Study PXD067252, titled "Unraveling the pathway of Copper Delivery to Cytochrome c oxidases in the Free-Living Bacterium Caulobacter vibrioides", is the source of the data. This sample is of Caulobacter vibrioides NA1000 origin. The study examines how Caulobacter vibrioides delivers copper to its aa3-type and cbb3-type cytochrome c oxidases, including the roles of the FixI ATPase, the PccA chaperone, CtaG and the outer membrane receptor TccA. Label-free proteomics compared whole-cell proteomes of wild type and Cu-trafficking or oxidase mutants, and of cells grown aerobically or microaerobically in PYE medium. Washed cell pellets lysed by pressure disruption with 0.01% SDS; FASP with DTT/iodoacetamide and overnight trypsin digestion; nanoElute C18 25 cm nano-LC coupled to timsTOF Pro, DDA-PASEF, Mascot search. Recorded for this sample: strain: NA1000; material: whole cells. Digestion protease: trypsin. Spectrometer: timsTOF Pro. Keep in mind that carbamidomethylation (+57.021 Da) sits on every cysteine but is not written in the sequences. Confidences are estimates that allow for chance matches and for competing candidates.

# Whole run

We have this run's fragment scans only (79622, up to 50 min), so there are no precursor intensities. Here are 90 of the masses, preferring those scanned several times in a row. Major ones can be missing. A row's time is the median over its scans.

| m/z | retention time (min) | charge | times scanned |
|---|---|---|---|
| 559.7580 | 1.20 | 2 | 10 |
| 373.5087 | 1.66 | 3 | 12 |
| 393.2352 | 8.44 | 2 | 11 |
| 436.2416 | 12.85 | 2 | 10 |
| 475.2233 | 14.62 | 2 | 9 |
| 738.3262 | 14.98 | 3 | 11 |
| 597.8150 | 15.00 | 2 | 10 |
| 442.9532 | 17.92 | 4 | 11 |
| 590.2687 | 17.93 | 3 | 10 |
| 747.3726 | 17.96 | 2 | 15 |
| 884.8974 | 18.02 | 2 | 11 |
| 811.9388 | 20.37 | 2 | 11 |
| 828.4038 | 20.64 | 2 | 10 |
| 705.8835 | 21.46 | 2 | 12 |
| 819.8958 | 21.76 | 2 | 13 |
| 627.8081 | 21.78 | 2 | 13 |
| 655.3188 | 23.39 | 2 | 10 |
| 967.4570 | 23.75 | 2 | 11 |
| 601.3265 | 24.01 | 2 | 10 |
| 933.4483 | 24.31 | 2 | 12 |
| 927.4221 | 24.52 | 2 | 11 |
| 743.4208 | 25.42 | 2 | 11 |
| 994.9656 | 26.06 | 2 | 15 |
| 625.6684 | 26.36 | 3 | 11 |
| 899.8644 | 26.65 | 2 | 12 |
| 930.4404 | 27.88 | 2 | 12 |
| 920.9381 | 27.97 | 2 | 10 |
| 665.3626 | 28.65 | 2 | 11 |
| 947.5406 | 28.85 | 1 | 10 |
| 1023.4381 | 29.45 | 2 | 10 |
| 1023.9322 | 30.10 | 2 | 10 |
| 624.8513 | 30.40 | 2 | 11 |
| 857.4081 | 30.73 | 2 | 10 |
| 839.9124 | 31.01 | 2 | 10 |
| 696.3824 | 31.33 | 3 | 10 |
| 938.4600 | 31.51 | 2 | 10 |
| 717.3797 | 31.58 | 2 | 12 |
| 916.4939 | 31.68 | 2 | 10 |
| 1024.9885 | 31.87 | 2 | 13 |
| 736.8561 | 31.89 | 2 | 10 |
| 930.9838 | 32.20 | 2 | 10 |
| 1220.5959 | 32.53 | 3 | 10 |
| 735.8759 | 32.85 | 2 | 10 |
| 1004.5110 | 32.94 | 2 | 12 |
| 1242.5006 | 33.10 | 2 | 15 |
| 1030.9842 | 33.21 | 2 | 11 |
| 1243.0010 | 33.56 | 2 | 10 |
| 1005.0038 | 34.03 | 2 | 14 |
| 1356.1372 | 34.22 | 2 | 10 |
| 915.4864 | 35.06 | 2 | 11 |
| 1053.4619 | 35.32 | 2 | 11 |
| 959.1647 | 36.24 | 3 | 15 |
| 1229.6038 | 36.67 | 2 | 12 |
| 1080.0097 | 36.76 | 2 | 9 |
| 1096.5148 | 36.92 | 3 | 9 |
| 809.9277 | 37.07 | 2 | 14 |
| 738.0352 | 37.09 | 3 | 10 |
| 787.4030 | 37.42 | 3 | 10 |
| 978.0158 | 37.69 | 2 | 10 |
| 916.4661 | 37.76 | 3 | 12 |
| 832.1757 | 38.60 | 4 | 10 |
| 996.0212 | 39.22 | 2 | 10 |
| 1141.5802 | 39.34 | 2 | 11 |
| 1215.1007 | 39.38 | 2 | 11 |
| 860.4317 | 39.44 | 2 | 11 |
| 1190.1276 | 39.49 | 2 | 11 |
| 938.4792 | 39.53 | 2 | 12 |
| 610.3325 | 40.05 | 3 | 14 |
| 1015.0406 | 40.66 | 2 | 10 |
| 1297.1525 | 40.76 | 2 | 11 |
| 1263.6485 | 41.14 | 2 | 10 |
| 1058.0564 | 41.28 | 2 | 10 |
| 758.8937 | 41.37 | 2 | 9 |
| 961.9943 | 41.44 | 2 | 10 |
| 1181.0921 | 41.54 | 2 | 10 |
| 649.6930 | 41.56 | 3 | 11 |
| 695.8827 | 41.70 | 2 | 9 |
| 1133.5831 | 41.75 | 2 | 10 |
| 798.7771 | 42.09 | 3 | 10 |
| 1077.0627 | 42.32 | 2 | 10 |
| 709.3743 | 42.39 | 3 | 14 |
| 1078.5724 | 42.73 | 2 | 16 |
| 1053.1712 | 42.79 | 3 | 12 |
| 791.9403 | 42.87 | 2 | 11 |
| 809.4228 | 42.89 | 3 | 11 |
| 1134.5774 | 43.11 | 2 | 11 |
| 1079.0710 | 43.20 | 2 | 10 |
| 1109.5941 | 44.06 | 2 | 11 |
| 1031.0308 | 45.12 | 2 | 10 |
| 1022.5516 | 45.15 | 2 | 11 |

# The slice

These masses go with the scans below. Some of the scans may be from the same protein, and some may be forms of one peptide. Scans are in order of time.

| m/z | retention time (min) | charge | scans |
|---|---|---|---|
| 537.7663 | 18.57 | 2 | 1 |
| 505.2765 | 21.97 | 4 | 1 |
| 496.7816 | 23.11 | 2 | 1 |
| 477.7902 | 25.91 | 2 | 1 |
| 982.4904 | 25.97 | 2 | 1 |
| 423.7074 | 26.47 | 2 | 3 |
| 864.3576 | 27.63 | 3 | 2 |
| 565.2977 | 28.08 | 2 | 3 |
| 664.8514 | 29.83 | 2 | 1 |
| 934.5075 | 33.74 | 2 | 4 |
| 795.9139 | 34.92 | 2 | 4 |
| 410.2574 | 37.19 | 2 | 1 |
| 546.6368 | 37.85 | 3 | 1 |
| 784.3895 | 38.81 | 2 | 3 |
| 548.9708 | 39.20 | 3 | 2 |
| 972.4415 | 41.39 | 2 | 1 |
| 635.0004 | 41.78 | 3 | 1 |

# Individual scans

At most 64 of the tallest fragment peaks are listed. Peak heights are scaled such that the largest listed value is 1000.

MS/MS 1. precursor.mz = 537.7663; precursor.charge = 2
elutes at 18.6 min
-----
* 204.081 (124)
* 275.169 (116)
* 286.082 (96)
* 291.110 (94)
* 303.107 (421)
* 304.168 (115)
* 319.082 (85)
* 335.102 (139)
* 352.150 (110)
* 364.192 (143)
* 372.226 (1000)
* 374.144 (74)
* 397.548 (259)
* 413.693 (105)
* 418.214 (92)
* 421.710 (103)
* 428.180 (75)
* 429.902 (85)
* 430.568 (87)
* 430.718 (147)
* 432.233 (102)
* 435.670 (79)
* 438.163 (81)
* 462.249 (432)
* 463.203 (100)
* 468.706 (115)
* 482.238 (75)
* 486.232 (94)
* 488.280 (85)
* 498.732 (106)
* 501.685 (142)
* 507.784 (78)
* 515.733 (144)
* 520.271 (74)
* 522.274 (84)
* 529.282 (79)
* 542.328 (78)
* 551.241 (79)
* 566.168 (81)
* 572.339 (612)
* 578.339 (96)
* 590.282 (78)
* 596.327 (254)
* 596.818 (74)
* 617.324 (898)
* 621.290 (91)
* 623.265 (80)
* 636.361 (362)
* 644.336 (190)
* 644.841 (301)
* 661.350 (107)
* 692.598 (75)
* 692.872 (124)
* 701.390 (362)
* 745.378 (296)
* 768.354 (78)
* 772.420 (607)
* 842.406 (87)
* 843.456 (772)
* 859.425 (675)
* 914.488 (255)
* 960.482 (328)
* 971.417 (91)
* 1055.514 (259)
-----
Identified fragments: 204.081 a2 | 275.169 y2 | 303.107 b3 | 372.226 y3 | 374.144 b4 | 572.339 y5 | 701.390 y6 | 772.420 y7 | 843.456 y8 | 914.488 y9
Interpretation: CAAAELSPQK - very high
Probable co-eluting peptide: LTNQELAER/2 at m/z 537.28, with 488.280 y4 | 617.324 y5 | 745.378 y6 | 859.425 y7

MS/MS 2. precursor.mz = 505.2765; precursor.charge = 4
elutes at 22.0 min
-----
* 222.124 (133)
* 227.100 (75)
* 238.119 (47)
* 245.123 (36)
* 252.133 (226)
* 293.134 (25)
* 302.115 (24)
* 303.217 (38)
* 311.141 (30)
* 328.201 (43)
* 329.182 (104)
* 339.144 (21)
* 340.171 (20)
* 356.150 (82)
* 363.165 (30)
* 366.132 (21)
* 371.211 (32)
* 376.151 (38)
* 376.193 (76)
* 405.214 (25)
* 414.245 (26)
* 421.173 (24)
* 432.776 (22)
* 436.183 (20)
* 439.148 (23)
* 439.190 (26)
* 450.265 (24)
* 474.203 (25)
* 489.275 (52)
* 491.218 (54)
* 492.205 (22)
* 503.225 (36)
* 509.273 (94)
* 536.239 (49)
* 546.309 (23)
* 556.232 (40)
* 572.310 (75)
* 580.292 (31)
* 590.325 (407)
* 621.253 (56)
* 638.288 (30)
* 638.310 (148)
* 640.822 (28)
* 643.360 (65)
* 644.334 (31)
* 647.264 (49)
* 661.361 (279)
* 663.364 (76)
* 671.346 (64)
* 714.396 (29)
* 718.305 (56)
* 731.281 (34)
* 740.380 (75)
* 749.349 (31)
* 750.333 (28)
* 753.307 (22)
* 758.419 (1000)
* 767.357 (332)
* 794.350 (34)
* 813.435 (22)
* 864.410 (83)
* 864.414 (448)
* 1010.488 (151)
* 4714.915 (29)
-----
Identified fragments: no assignments
Interpretation: no confident match

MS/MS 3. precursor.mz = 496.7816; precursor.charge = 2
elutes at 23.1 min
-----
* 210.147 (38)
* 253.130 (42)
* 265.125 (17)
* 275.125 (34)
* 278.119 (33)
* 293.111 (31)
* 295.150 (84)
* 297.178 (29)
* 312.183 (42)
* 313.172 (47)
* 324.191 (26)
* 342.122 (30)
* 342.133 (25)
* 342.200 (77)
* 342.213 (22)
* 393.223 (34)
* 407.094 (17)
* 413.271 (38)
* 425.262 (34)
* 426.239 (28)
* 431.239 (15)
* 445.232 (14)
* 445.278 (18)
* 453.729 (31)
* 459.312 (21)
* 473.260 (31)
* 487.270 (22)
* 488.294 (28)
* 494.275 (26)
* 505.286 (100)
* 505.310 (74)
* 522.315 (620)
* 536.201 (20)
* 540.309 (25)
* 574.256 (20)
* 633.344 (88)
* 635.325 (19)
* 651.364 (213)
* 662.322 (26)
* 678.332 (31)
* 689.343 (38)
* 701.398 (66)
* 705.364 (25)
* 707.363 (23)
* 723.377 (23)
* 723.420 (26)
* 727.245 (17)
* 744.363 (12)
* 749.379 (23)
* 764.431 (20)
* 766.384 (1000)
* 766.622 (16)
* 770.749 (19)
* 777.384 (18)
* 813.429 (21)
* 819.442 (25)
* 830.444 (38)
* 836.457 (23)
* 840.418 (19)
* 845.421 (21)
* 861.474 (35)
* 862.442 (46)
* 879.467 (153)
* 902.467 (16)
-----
Identified fragments: 295.150 y2-NH3 | 324.191 b3-H2O | 342.200 b3 | 425.262 y3 | 505.286 y4-NH3 | 522.315 y4 | 633.344 y5-H2O | 651.364 y5 | 766.384 y6 | 862.442 y7-NH3 | 879.467 y7
Interpretation: LIDEPLHR - very high

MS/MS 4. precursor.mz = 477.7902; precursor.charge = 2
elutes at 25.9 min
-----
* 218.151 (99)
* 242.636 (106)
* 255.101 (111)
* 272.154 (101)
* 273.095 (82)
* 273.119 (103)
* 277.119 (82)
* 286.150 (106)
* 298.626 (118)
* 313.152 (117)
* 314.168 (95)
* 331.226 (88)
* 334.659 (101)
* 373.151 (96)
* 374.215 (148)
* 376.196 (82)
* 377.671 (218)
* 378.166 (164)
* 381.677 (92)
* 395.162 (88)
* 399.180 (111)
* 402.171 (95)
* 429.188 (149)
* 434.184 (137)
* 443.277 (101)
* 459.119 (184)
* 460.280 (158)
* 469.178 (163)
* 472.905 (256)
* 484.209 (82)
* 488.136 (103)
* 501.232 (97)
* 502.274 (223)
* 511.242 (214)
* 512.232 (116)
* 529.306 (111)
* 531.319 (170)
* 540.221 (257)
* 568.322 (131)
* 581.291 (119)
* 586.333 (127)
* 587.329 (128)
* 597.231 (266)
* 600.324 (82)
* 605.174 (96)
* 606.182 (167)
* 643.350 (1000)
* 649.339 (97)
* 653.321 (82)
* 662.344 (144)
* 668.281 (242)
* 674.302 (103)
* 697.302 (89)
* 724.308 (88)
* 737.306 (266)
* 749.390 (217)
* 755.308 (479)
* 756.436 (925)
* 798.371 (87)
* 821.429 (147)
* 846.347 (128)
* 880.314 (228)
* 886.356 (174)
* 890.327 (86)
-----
Identified fragments: 273.119 internal GGSA | 529.306 y5 | 568.322 y6-H2O | 586.333 y6 | 643.350 y7 | 756.436 y8
Interpretation: VVIGGSAVPR - high

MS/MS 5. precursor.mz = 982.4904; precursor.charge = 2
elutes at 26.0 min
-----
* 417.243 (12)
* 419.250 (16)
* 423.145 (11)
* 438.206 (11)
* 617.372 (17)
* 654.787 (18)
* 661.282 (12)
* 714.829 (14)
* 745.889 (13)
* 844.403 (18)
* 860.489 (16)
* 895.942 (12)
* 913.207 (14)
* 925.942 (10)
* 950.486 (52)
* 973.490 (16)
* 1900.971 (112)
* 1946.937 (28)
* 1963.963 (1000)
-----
Identified fragments: 417.243 y3 | 617.372 y5 | 661.282 b6 | 860.489 y7 | 925.942 y16²⁺ | 950.486 p-CH4SO²⁺ | 973.490 p-H2O²⁺ | 1963.963 p
Interpretation: LVM[Oxidation]DGENTEVDKTVIER - high

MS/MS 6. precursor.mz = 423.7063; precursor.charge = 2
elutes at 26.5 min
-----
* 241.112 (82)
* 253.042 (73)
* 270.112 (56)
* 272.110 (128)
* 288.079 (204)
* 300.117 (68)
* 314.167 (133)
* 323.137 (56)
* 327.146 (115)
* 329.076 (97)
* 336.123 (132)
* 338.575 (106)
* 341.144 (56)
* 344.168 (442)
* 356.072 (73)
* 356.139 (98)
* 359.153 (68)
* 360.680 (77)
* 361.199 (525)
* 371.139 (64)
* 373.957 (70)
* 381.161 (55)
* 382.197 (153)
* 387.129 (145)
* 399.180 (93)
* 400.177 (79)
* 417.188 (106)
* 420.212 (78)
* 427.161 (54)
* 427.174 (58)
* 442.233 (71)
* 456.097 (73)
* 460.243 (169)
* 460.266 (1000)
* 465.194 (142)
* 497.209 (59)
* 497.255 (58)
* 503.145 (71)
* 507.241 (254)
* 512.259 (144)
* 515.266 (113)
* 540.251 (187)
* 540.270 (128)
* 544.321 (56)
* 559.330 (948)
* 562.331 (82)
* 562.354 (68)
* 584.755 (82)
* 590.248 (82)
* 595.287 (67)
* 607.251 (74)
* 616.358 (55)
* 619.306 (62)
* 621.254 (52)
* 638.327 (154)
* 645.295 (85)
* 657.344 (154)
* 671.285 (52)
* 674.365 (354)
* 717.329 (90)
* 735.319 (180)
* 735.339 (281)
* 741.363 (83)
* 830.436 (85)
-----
Identified fragments: 288.079 b3 | 344.168 y2-NH3 | 361.199 y2 | 460.266 y3 | 559.330 y4 | 657.344 y5-NH3 | 674.365 y5
Interpretation: DGDVVWR - high

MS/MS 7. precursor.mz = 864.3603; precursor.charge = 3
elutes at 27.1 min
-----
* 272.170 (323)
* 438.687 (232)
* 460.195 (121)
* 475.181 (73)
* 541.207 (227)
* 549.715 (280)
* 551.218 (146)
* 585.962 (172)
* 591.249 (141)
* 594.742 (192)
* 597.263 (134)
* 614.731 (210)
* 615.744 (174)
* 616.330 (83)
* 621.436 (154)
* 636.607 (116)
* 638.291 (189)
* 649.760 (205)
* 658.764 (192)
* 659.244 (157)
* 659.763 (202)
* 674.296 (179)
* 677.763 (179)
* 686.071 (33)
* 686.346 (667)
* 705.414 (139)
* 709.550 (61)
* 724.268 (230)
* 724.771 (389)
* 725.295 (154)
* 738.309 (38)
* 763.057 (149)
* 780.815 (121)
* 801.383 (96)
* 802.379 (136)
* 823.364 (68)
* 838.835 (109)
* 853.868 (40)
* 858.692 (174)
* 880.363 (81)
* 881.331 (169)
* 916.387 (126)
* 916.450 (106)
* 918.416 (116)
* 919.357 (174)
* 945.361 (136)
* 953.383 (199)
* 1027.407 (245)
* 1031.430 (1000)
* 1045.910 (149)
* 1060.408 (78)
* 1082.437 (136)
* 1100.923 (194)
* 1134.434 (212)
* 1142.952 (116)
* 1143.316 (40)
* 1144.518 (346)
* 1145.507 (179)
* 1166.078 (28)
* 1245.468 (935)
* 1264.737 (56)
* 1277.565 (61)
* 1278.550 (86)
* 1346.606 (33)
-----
Identified fragments: 272.170 y2 | 460.195 b4 | 541.207 b10-NH3²⁺ | 549.715 b10²⁺ | 597.263 b5 | 614.731 b11-NH3²⁺ | 638.291 y11²⁺ | 649.760 b12-H2O²⁺ | 658.764 b12²⁺ | 686.346 y6 | 724.268 b13²⁺ | 724.771 b13²⁺ isotope | 738.309 y13-H2O²⁺ | 780.815 b14²⁺ | 801.383 y7 | 858.692 p-NH3³⁺ | 916.387 y8 | 1027.407 b9 | 1031.430 y9 | 1144.518 y10 | 1245.468 b11 | 1346.606 y12
Interpretation: EQTTHDEADAM[Oxidation]AMIDDDPSTEPR - high or EQTTHDEADAMAM[Oxidation]IDDDPSTEPR - very low

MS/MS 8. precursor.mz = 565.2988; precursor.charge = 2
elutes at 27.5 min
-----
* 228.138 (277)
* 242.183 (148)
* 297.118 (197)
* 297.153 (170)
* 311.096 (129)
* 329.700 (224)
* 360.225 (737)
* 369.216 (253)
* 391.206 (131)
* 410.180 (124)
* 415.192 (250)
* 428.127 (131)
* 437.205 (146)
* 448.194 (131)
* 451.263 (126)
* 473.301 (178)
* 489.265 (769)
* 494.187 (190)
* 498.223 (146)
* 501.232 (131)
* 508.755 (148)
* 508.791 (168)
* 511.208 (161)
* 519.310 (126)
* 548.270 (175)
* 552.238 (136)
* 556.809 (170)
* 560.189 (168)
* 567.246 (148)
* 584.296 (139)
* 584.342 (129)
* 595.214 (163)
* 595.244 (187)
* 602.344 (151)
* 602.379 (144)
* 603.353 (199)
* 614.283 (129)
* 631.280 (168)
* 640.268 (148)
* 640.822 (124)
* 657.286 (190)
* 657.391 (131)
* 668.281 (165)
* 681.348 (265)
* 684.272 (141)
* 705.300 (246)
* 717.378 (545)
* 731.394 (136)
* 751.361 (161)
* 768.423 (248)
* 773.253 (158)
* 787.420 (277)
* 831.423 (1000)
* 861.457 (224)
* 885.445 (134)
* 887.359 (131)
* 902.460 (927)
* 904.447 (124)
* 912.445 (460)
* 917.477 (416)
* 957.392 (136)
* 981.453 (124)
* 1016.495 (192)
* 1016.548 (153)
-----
Identified fragments: no assignments
Interpretation: no peptide assigned

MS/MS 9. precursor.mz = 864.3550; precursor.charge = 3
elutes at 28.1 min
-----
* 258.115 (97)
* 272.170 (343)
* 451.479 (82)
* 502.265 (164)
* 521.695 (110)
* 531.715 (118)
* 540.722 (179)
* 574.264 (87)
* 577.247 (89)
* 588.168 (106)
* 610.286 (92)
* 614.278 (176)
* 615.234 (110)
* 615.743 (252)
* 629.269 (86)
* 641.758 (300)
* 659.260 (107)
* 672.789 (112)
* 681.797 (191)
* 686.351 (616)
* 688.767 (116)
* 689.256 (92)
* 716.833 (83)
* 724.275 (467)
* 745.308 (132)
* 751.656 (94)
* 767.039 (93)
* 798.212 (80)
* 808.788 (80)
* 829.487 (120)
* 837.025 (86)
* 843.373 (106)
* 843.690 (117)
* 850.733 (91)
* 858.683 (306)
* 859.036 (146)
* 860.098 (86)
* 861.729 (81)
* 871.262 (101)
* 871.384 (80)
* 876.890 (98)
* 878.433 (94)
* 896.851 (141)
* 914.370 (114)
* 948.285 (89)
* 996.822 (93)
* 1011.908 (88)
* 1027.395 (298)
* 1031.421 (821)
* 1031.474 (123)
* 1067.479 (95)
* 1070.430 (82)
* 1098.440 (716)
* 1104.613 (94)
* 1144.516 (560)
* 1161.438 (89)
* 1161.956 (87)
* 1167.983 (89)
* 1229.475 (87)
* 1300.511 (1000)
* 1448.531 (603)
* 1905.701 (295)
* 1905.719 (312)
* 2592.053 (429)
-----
The same precursor as scan 7. A modification may sit on another residue here, which would move the fragments between the two sites. Shared peaks include that scan's b9, b13²⁺, y2, y6, y9 and y10.
Identified fragments: 272.170 y2 | 502.265 y4 | 540.722 b10-H2O²⁺ | 615.234 b11²⁺ | 641.758 b12-H2O²⁺ | 672.789 y12-H2O²⁺ | 681.797 y12²⁺ | 686.351 y6 | 724.275 b13²⁺ | 858.683 p-NH3³⁺ | 1027.395 b9 | 1031.421 y9 | 1098.440 b10 | 1144.516 y10 | 1229.475 b11 | 1300.511 b12 | 1905.719 b17
Interpretation: EQTTHDEADAMAM[Oxidation]IDDDPSTEPR - high

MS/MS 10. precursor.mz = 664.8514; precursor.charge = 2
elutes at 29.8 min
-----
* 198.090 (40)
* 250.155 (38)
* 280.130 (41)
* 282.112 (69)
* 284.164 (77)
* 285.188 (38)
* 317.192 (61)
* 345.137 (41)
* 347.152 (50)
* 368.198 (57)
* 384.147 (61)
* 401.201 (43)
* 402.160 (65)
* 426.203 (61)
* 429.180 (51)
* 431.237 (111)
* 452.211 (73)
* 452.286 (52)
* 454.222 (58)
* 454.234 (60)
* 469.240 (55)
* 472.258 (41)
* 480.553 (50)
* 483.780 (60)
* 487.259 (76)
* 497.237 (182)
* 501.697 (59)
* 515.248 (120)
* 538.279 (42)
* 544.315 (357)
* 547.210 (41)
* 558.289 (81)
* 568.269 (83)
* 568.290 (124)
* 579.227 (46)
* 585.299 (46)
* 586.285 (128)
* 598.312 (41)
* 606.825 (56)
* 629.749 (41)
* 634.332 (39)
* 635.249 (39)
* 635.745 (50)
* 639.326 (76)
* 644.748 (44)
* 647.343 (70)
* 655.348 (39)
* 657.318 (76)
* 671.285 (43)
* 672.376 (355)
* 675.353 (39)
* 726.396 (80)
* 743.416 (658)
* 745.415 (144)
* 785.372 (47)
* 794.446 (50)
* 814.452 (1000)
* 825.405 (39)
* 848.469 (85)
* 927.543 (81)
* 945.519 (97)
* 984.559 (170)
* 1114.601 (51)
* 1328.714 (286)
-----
Identified fragments: 198.090 b3-H2O | 317.192 y3 | 345.137 b4 | 384.147 b5-H2O | 401.201 internal TEGL | 402.160 b5 | 431.237 y4 | 497.237 b6-H2O | 515.248 b6 | 544.315 y5 | 558.289 a7 | 568.269 b7-H2O | 586.285 b7 | 655.348 y6-NH3 | 657.318 b8 | 672.376 y6 | 726.396 y7-NH3 | 743.416 y7 | 785.372 b9 | 814.452 y8 | 927.543 y9 | 984.559 y10
Interpretation: GGTEGLAAQLNAAR - very high

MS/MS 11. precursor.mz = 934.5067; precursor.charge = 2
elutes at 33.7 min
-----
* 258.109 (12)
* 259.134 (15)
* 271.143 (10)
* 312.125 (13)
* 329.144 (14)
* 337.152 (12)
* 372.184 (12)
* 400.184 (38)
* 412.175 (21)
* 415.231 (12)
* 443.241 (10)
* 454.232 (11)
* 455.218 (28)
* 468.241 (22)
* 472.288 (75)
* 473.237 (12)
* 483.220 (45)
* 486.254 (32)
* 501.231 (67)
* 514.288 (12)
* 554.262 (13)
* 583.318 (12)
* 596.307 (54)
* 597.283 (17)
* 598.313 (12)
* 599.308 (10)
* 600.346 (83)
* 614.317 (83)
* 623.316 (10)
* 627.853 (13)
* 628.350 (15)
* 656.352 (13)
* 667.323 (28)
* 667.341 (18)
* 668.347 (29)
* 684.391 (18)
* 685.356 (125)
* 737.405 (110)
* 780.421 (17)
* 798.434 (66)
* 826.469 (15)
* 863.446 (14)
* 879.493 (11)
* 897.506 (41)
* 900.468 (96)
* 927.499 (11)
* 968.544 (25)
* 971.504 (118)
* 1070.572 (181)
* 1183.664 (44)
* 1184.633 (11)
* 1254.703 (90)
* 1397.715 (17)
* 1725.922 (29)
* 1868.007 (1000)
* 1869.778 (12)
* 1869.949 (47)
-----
Identified fragments: 258.109 internal QE | 271.143 b3 | 329.144 internal AQE | 400.184 b4 | 472.288 y4 | 473.237 a5 | 483.220 b5-H2O | 486.254 y8²⁺ | 501.231 b5 | 583.318 y5-NH3 | 596.307 b6-H2O | 597.283 b6-NH3 | 600.346 y5 | 614.317 b6 | 627.853 y11²⁺ | 628.350 y11²⁺ isotope | 667.341 b7-H2O | 684.391 y12²⁺ | 685.356 b7 | 737.405 y6 | 780.421 b8-H2O | 798.434 b8 | 879.493 b9-H2O | 897.506 b9 | 900.468 y7 | 968.544 b10 | 971.504 y8 | 1070.572 y9 | 1183.664 y10 | 1254.703 y11 | 1725.922 y15 | 1868.007 p
Interpretation: AAQETLAIVAYHQPVTR - very high

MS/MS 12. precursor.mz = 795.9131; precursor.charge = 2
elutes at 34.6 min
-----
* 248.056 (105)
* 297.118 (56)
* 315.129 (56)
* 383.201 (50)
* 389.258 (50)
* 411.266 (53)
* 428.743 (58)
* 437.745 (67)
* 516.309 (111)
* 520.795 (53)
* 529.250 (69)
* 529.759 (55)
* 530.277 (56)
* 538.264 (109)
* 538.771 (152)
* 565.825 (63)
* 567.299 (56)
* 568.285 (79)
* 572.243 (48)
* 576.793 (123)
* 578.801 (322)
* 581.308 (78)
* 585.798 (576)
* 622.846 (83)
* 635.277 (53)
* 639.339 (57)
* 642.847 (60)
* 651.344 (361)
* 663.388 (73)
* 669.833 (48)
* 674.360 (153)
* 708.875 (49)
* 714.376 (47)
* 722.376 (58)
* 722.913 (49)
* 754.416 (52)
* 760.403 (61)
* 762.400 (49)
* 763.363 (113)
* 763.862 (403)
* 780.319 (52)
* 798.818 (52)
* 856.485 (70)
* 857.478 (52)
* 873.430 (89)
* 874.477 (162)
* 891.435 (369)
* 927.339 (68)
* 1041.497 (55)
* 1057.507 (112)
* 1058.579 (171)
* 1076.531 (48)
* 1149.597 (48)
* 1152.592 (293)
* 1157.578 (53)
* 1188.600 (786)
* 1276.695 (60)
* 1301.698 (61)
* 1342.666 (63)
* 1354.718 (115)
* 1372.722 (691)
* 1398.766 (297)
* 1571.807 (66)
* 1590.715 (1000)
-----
Identified fragments: 297.118 b4-H2O | 315.129 b4 | 516.309 y5 | 529.250 b11-H2O²⁺ | 529.759 b11-NH3²⁺ | 538.264 b11²⁺ | 568.285 b6 | 581.308 y11-H2O²⁺ | 585.798 b12-H2O²⁺ | 651.344 b13²⁺ | 674.360 y13²⁺ | 722.376 b15²⁺ | 762.400 b8 | 873.430 b9-H2O | 891.435 b9 | 1057.507 b11-H2O | 1188.600 b12 | 1276.695 y12 | 1301.698 b13 | 1354.718 b14-H2O | 1372.722 b14
Interpretation: EGGAPRPPEPSLIAAE - very high

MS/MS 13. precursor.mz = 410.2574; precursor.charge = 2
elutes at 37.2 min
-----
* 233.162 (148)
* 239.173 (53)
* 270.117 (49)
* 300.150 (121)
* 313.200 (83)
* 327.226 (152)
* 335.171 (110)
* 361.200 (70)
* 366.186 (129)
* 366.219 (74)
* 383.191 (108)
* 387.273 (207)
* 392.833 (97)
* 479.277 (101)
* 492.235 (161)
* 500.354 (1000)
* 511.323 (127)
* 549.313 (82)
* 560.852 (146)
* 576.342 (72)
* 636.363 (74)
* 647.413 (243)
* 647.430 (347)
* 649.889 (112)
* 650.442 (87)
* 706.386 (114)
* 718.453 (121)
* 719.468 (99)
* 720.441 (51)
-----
Identified fragments: 387.273 y3 | 500.354 y4 | 718.453 y6
Interpretation: TFALLVR - high

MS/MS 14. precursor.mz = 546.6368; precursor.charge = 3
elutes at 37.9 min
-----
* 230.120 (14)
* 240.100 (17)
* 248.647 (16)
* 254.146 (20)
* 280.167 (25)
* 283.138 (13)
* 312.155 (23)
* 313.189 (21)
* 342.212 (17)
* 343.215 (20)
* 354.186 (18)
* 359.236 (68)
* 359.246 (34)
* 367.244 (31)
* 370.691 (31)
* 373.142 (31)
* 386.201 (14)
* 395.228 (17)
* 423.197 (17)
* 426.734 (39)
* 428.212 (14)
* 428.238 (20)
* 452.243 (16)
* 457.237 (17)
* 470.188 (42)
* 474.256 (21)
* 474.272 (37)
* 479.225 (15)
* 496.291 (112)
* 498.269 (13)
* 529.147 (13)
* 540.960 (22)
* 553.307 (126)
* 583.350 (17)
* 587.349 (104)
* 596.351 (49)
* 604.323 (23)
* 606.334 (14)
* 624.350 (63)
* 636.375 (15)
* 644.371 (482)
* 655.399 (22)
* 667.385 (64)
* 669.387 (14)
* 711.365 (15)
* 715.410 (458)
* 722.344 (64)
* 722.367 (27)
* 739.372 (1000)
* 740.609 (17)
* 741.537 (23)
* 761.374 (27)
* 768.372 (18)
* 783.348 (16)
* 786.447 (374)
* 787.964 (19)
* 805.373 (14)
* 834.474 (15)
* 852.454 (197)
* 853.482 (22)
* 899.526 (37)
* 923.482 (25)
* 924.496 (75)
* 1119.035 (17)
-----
Identified fragments: 248.647 b4²⁺ | 313.189 internal IAAG | 342.212 y3-NH3 | 359.236 y3 | 367.244 b3 | 426.734 b8²⁺ | 457.237 y4-NH3 | 470.188 internal PEGAD | 474.272 y4 | 496.291 b4 | 540.960 p-NH3³⁺ | 553.307 b5 | 587.349 y5 | 596.351 a6 | 606.334 b6-H2O | 624.350 b6 | 644.371 y6 | 715.410 y7 | 722.344 b7-NH3 | 739.372 b7 | 786.447 y8 | 852.454 b8 | 899.526 y9 | 923.482 b9
Interpretation: RLPEGADIAAGIDALR - very high

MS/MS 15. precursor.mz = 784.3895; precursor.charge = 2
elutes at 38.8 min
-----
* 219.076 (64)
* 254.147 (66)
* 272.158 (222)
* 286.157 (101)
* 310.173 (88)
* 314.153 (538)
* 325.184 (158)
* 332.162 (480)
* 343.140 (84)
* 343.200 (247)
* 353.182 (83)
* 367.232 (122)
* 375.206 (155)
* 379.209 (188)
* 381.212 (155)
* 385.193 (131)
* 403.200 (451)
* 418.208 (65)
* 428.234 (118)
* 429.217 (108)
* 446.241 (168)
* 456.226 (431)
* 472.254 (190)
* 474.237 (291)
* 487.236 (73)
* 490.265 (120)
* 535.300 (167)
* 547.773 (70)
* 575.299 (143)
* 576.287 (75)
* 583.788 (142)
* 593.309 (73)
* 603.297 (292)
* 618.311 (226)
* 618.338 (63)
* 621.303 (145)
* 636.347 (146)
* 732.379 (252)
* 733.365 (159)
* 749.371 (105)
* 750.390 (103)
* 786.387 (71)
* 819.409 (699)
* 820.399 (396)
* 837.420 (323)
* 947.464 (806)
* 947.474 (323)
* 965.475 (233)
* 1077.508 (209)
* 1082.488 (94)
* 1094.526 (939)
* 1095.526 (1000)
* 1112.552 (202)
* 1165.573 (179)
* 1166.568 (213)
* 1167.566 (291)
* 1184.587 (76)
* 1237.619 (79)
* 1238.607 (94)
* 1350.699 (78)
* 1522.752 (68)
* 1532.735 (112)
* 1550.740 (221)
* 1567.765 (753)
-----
Identified fragments: no assignments
Interpretation: no reliable match

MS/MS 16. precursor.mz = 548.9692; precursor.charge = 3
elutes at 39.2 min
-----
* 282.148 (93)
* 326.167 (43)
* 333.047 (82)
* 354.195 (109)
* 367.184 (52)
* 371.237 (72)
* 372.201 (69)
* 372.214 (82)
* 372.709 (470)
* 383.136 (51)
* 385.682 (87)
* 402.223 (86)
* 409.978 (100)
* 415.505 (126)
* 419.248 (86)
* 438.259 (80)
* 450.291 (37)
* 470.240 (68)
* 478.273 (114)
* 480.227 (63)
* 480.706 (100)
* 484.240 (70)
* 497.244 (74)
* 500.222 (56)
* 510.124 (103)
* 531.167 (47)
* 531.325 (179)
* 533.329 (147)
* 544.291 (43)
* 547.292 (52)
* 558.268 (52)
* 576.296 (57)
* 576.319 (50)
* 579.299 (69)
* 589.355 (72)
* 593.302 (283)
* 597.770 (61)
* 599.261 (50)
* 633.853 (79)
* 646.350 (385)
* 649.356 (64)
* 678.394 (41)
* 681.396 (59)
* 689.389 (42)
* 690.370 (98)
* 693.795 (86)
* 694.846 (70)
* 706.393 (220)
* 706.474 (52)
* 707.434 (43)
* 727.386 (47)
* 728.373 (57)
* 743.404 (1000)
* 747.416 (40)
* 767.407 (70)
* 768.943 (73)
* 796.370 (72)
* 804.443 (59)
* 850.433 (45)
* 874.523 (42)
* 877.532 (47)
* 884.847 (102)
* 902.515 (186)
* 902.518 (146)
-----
Identified fragments: 372.201 y7²⁺ | 402.223 b7²⁺ | 478.273 b4 | 531.325 y5 | 593.302 b5 | 646.350 y6 | 678.394 a6 | 706.393 b6 | 727.386 b14-NH3²⁺ | 743.404 y7 | 902.515 b8
Interpretation: LNHLDLPVPDIAATR - high

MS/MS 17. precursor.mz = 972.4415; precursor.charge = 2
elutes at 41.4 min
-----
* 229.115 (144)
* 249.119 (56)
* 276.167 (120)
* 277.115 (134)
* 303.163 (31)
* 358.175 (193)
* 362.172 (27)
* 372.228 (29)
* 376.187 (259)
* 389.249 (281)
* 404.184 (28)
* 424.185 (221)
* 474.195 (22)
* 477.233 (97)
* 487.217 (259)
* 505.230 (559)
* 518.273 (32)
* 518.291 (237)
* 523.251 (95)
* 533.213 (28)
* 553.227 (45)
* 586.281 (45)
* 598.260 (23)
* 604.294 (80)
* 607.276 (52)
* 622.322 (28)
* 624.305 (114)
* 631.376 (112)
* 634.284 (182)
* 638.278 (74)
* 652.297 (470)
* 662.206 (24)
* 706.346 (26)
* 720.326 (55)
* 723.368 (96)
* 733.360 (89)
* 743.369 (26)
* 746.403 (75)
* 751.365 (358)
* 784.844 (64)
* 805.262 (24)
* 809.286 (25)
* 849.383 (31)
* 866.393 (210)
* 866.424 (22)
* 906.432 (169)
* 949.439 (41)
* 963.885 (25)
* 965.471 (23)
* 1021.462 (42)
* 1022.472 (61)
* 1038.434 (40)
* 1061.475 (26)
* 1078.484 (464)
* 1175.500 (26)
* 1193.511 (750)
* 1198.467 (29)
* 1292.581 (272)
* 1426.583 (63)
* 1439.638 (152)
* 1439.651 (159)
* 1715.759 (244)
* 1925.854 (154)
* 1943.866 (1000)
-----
Identified fragments: 229.115 b2 | 276.167 y2 | 358.175 b3-H2O | 362.172 internal FVD | 372.228 y3-NH3 | 376.187 b3 | 389.249 y3 | 424.185 internal FEF | 477.233 a4 | 487.217 b4-H2O | 505.230 b4 | 518.291 y4 | 523.251 internal VFEF | 624.305 a5 | 631.376 y5 | 634.284 b5-H2O | 638.278 y11-NH3²⁺ | 652.297 b5 | 720.326 y12²⁺ | 723.368 a6 | 733.360 b6-H2O | 746.403 y6 | 751.365 b6 | 784.844 y13²⁺ | 849.383 y14-H2O²⁺ | 866.393 b7 | 906.432 y7 | 1021.462 y8 | 1038.434 b9 | 1078.484 y9 | 1175.500 y10-H2O | 1193.511 y10 | 1198.467 b10 | 1292.581 y11 | 1426.583 b12 | 1439.651 y12 | 1715.759 y14 | 1943.866 p
Interpretation: EVFEFVDGDCDLEITR - very high

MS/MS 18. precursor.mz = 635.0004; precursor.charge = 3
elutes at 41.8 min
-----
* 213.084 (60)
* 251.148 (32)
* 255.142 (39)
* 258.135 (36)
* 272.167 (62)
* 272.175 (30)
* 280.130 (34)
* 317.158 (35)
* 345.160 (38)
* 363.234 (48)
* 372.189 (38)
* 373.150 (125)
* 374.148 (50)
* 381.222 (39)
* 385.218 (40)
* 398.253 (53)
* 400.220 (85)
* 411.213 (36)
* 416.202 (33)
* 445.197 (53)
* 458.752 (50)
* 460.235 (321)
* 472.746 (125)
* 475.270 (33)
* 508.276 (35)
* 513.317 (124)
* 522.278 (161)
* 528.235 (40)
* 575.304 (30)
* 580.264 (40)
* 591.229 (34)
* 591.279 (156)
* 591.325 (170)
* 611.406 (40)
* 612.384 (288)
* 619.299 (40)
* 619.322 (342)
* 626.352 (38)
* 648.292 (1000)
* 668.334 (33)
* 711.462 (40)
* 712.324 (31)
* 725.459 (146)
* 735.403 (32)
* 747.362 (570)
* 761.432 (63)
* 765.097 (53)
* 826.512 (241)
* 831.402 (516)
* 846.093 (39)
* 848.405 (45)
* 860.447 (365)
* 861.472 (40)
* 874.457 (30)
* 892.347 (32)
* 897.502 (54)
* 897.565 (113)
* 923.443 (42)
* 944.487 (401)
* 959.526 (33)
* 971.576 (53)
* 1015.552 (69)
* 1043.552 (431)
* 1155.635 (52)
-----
Identified fragments: 255.142 y2-NH3 | 272.175 y2 | 345.160 internal VGMG | 385.218 b3 | 416.202 b7²⁺ | 460.235 y4 | 472.746 b8²⁺ | 522.278 b9²⁺ | 591.279 y5 | 591.325 a5 | 619.322 b5 | 648.292 y6 | 747.362 y7 | 831.402 b7 | 860.447 y8 | 944.487 b8 | 959.526 y9 | 1015.552 a9 | 1043.552 b9
Interpretation: IRDYAPDIVLVGMGMPR - very high
Probable co-eluting peptide: DAWATLVLQRP/2 at m/z 635.35, with 373.150 b3 | 513.317 y4 | 612.384 y5 | 826.512 y7

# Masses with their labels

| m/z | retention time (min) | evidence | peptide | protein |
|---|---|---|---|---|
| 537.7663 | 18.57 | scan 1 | CAAAELSPQK | D-xylose 1-dehydrogenase (A0A0H3C5X9) |
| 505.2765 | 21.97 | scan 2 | no label | - |
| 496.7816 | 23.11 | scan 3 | LIDEPLHR | Long-chain-fatty-acid--CoA ligase (A0A0H3C3Z8) |
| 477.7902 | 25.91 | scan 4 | VVIGGSAVPR | Long-chain-fatty-acid--CoA ligase (A0A0H3C3Z8) |
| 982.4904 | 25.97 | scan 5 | LVM[Oxidation]DGENTEVDKTVIER | cheAI |
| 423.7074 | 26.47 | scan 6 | DGDVVWR | surF1 |
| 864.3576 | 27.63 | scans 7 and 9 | EQTTHDEADAM[Oxidation]AMIDDDPSTEPR (site uncertain) | Integral membrane protein (A0A0H3C7S8) |
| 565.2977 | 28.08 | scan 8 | no label | - |
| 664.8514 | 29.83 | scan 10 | GGTEGLAAQLNAAR | DnaJ domain protein (A0A0H3C9X5) |
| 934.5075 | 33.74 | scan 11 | AAQETLAIVAYHQPVTR | scpB |
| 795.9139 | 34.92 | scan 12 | EGGAPRPPEPSLIAAE | cheAI |
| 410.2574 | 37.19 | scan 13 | TFALLVR | D-xylose 1-dehydrogenase (A0A0H3C5X9) |
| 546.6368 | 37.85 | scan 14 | RLPEGADIAAGIDALR | scpB |
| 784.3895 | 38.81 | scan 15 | no label | - |
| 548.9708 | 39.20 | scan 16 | LNHLDLPVPDIAATR | Glyoxalase superfamily protein (A0A0H3C485) |
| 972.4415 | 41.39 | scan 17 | EVFEFVDGDCDLEITR | cheAI |
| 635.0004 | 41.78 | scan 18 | IRDYAPDIVLVGMGMPR | hfsJ |

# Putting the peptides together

- Scans 1 and 13: 2 peptides of D-xylose 1-dehydrogenase (CCNA_00092, A0A0H3C5X9). These scans cover residues 109-115 and 167-176 of its 296 residues.
- Scans 3 and 4: 2 peptides of Long-chain-fatty-acid--CoA ligase (CCNA_00192, A0A0H3C3Z8). These scans cover residues 33-40 and 299-308 of its 539 residues.
- Scans 5, 12 and 17: 3 peptides of Chemotaxis protein CheA (cheAI, A0A0H3C5E9). These scans cover residues 261-276, 451-467 and 747-762 of its 762 residues.
- Scans 11 and 14: 2 peptides of Chromosome segregation and condensation protein B scpB (scpB, A0A0H3C850). These scans cover residues 32-47 and 89-105 of its 221 residues.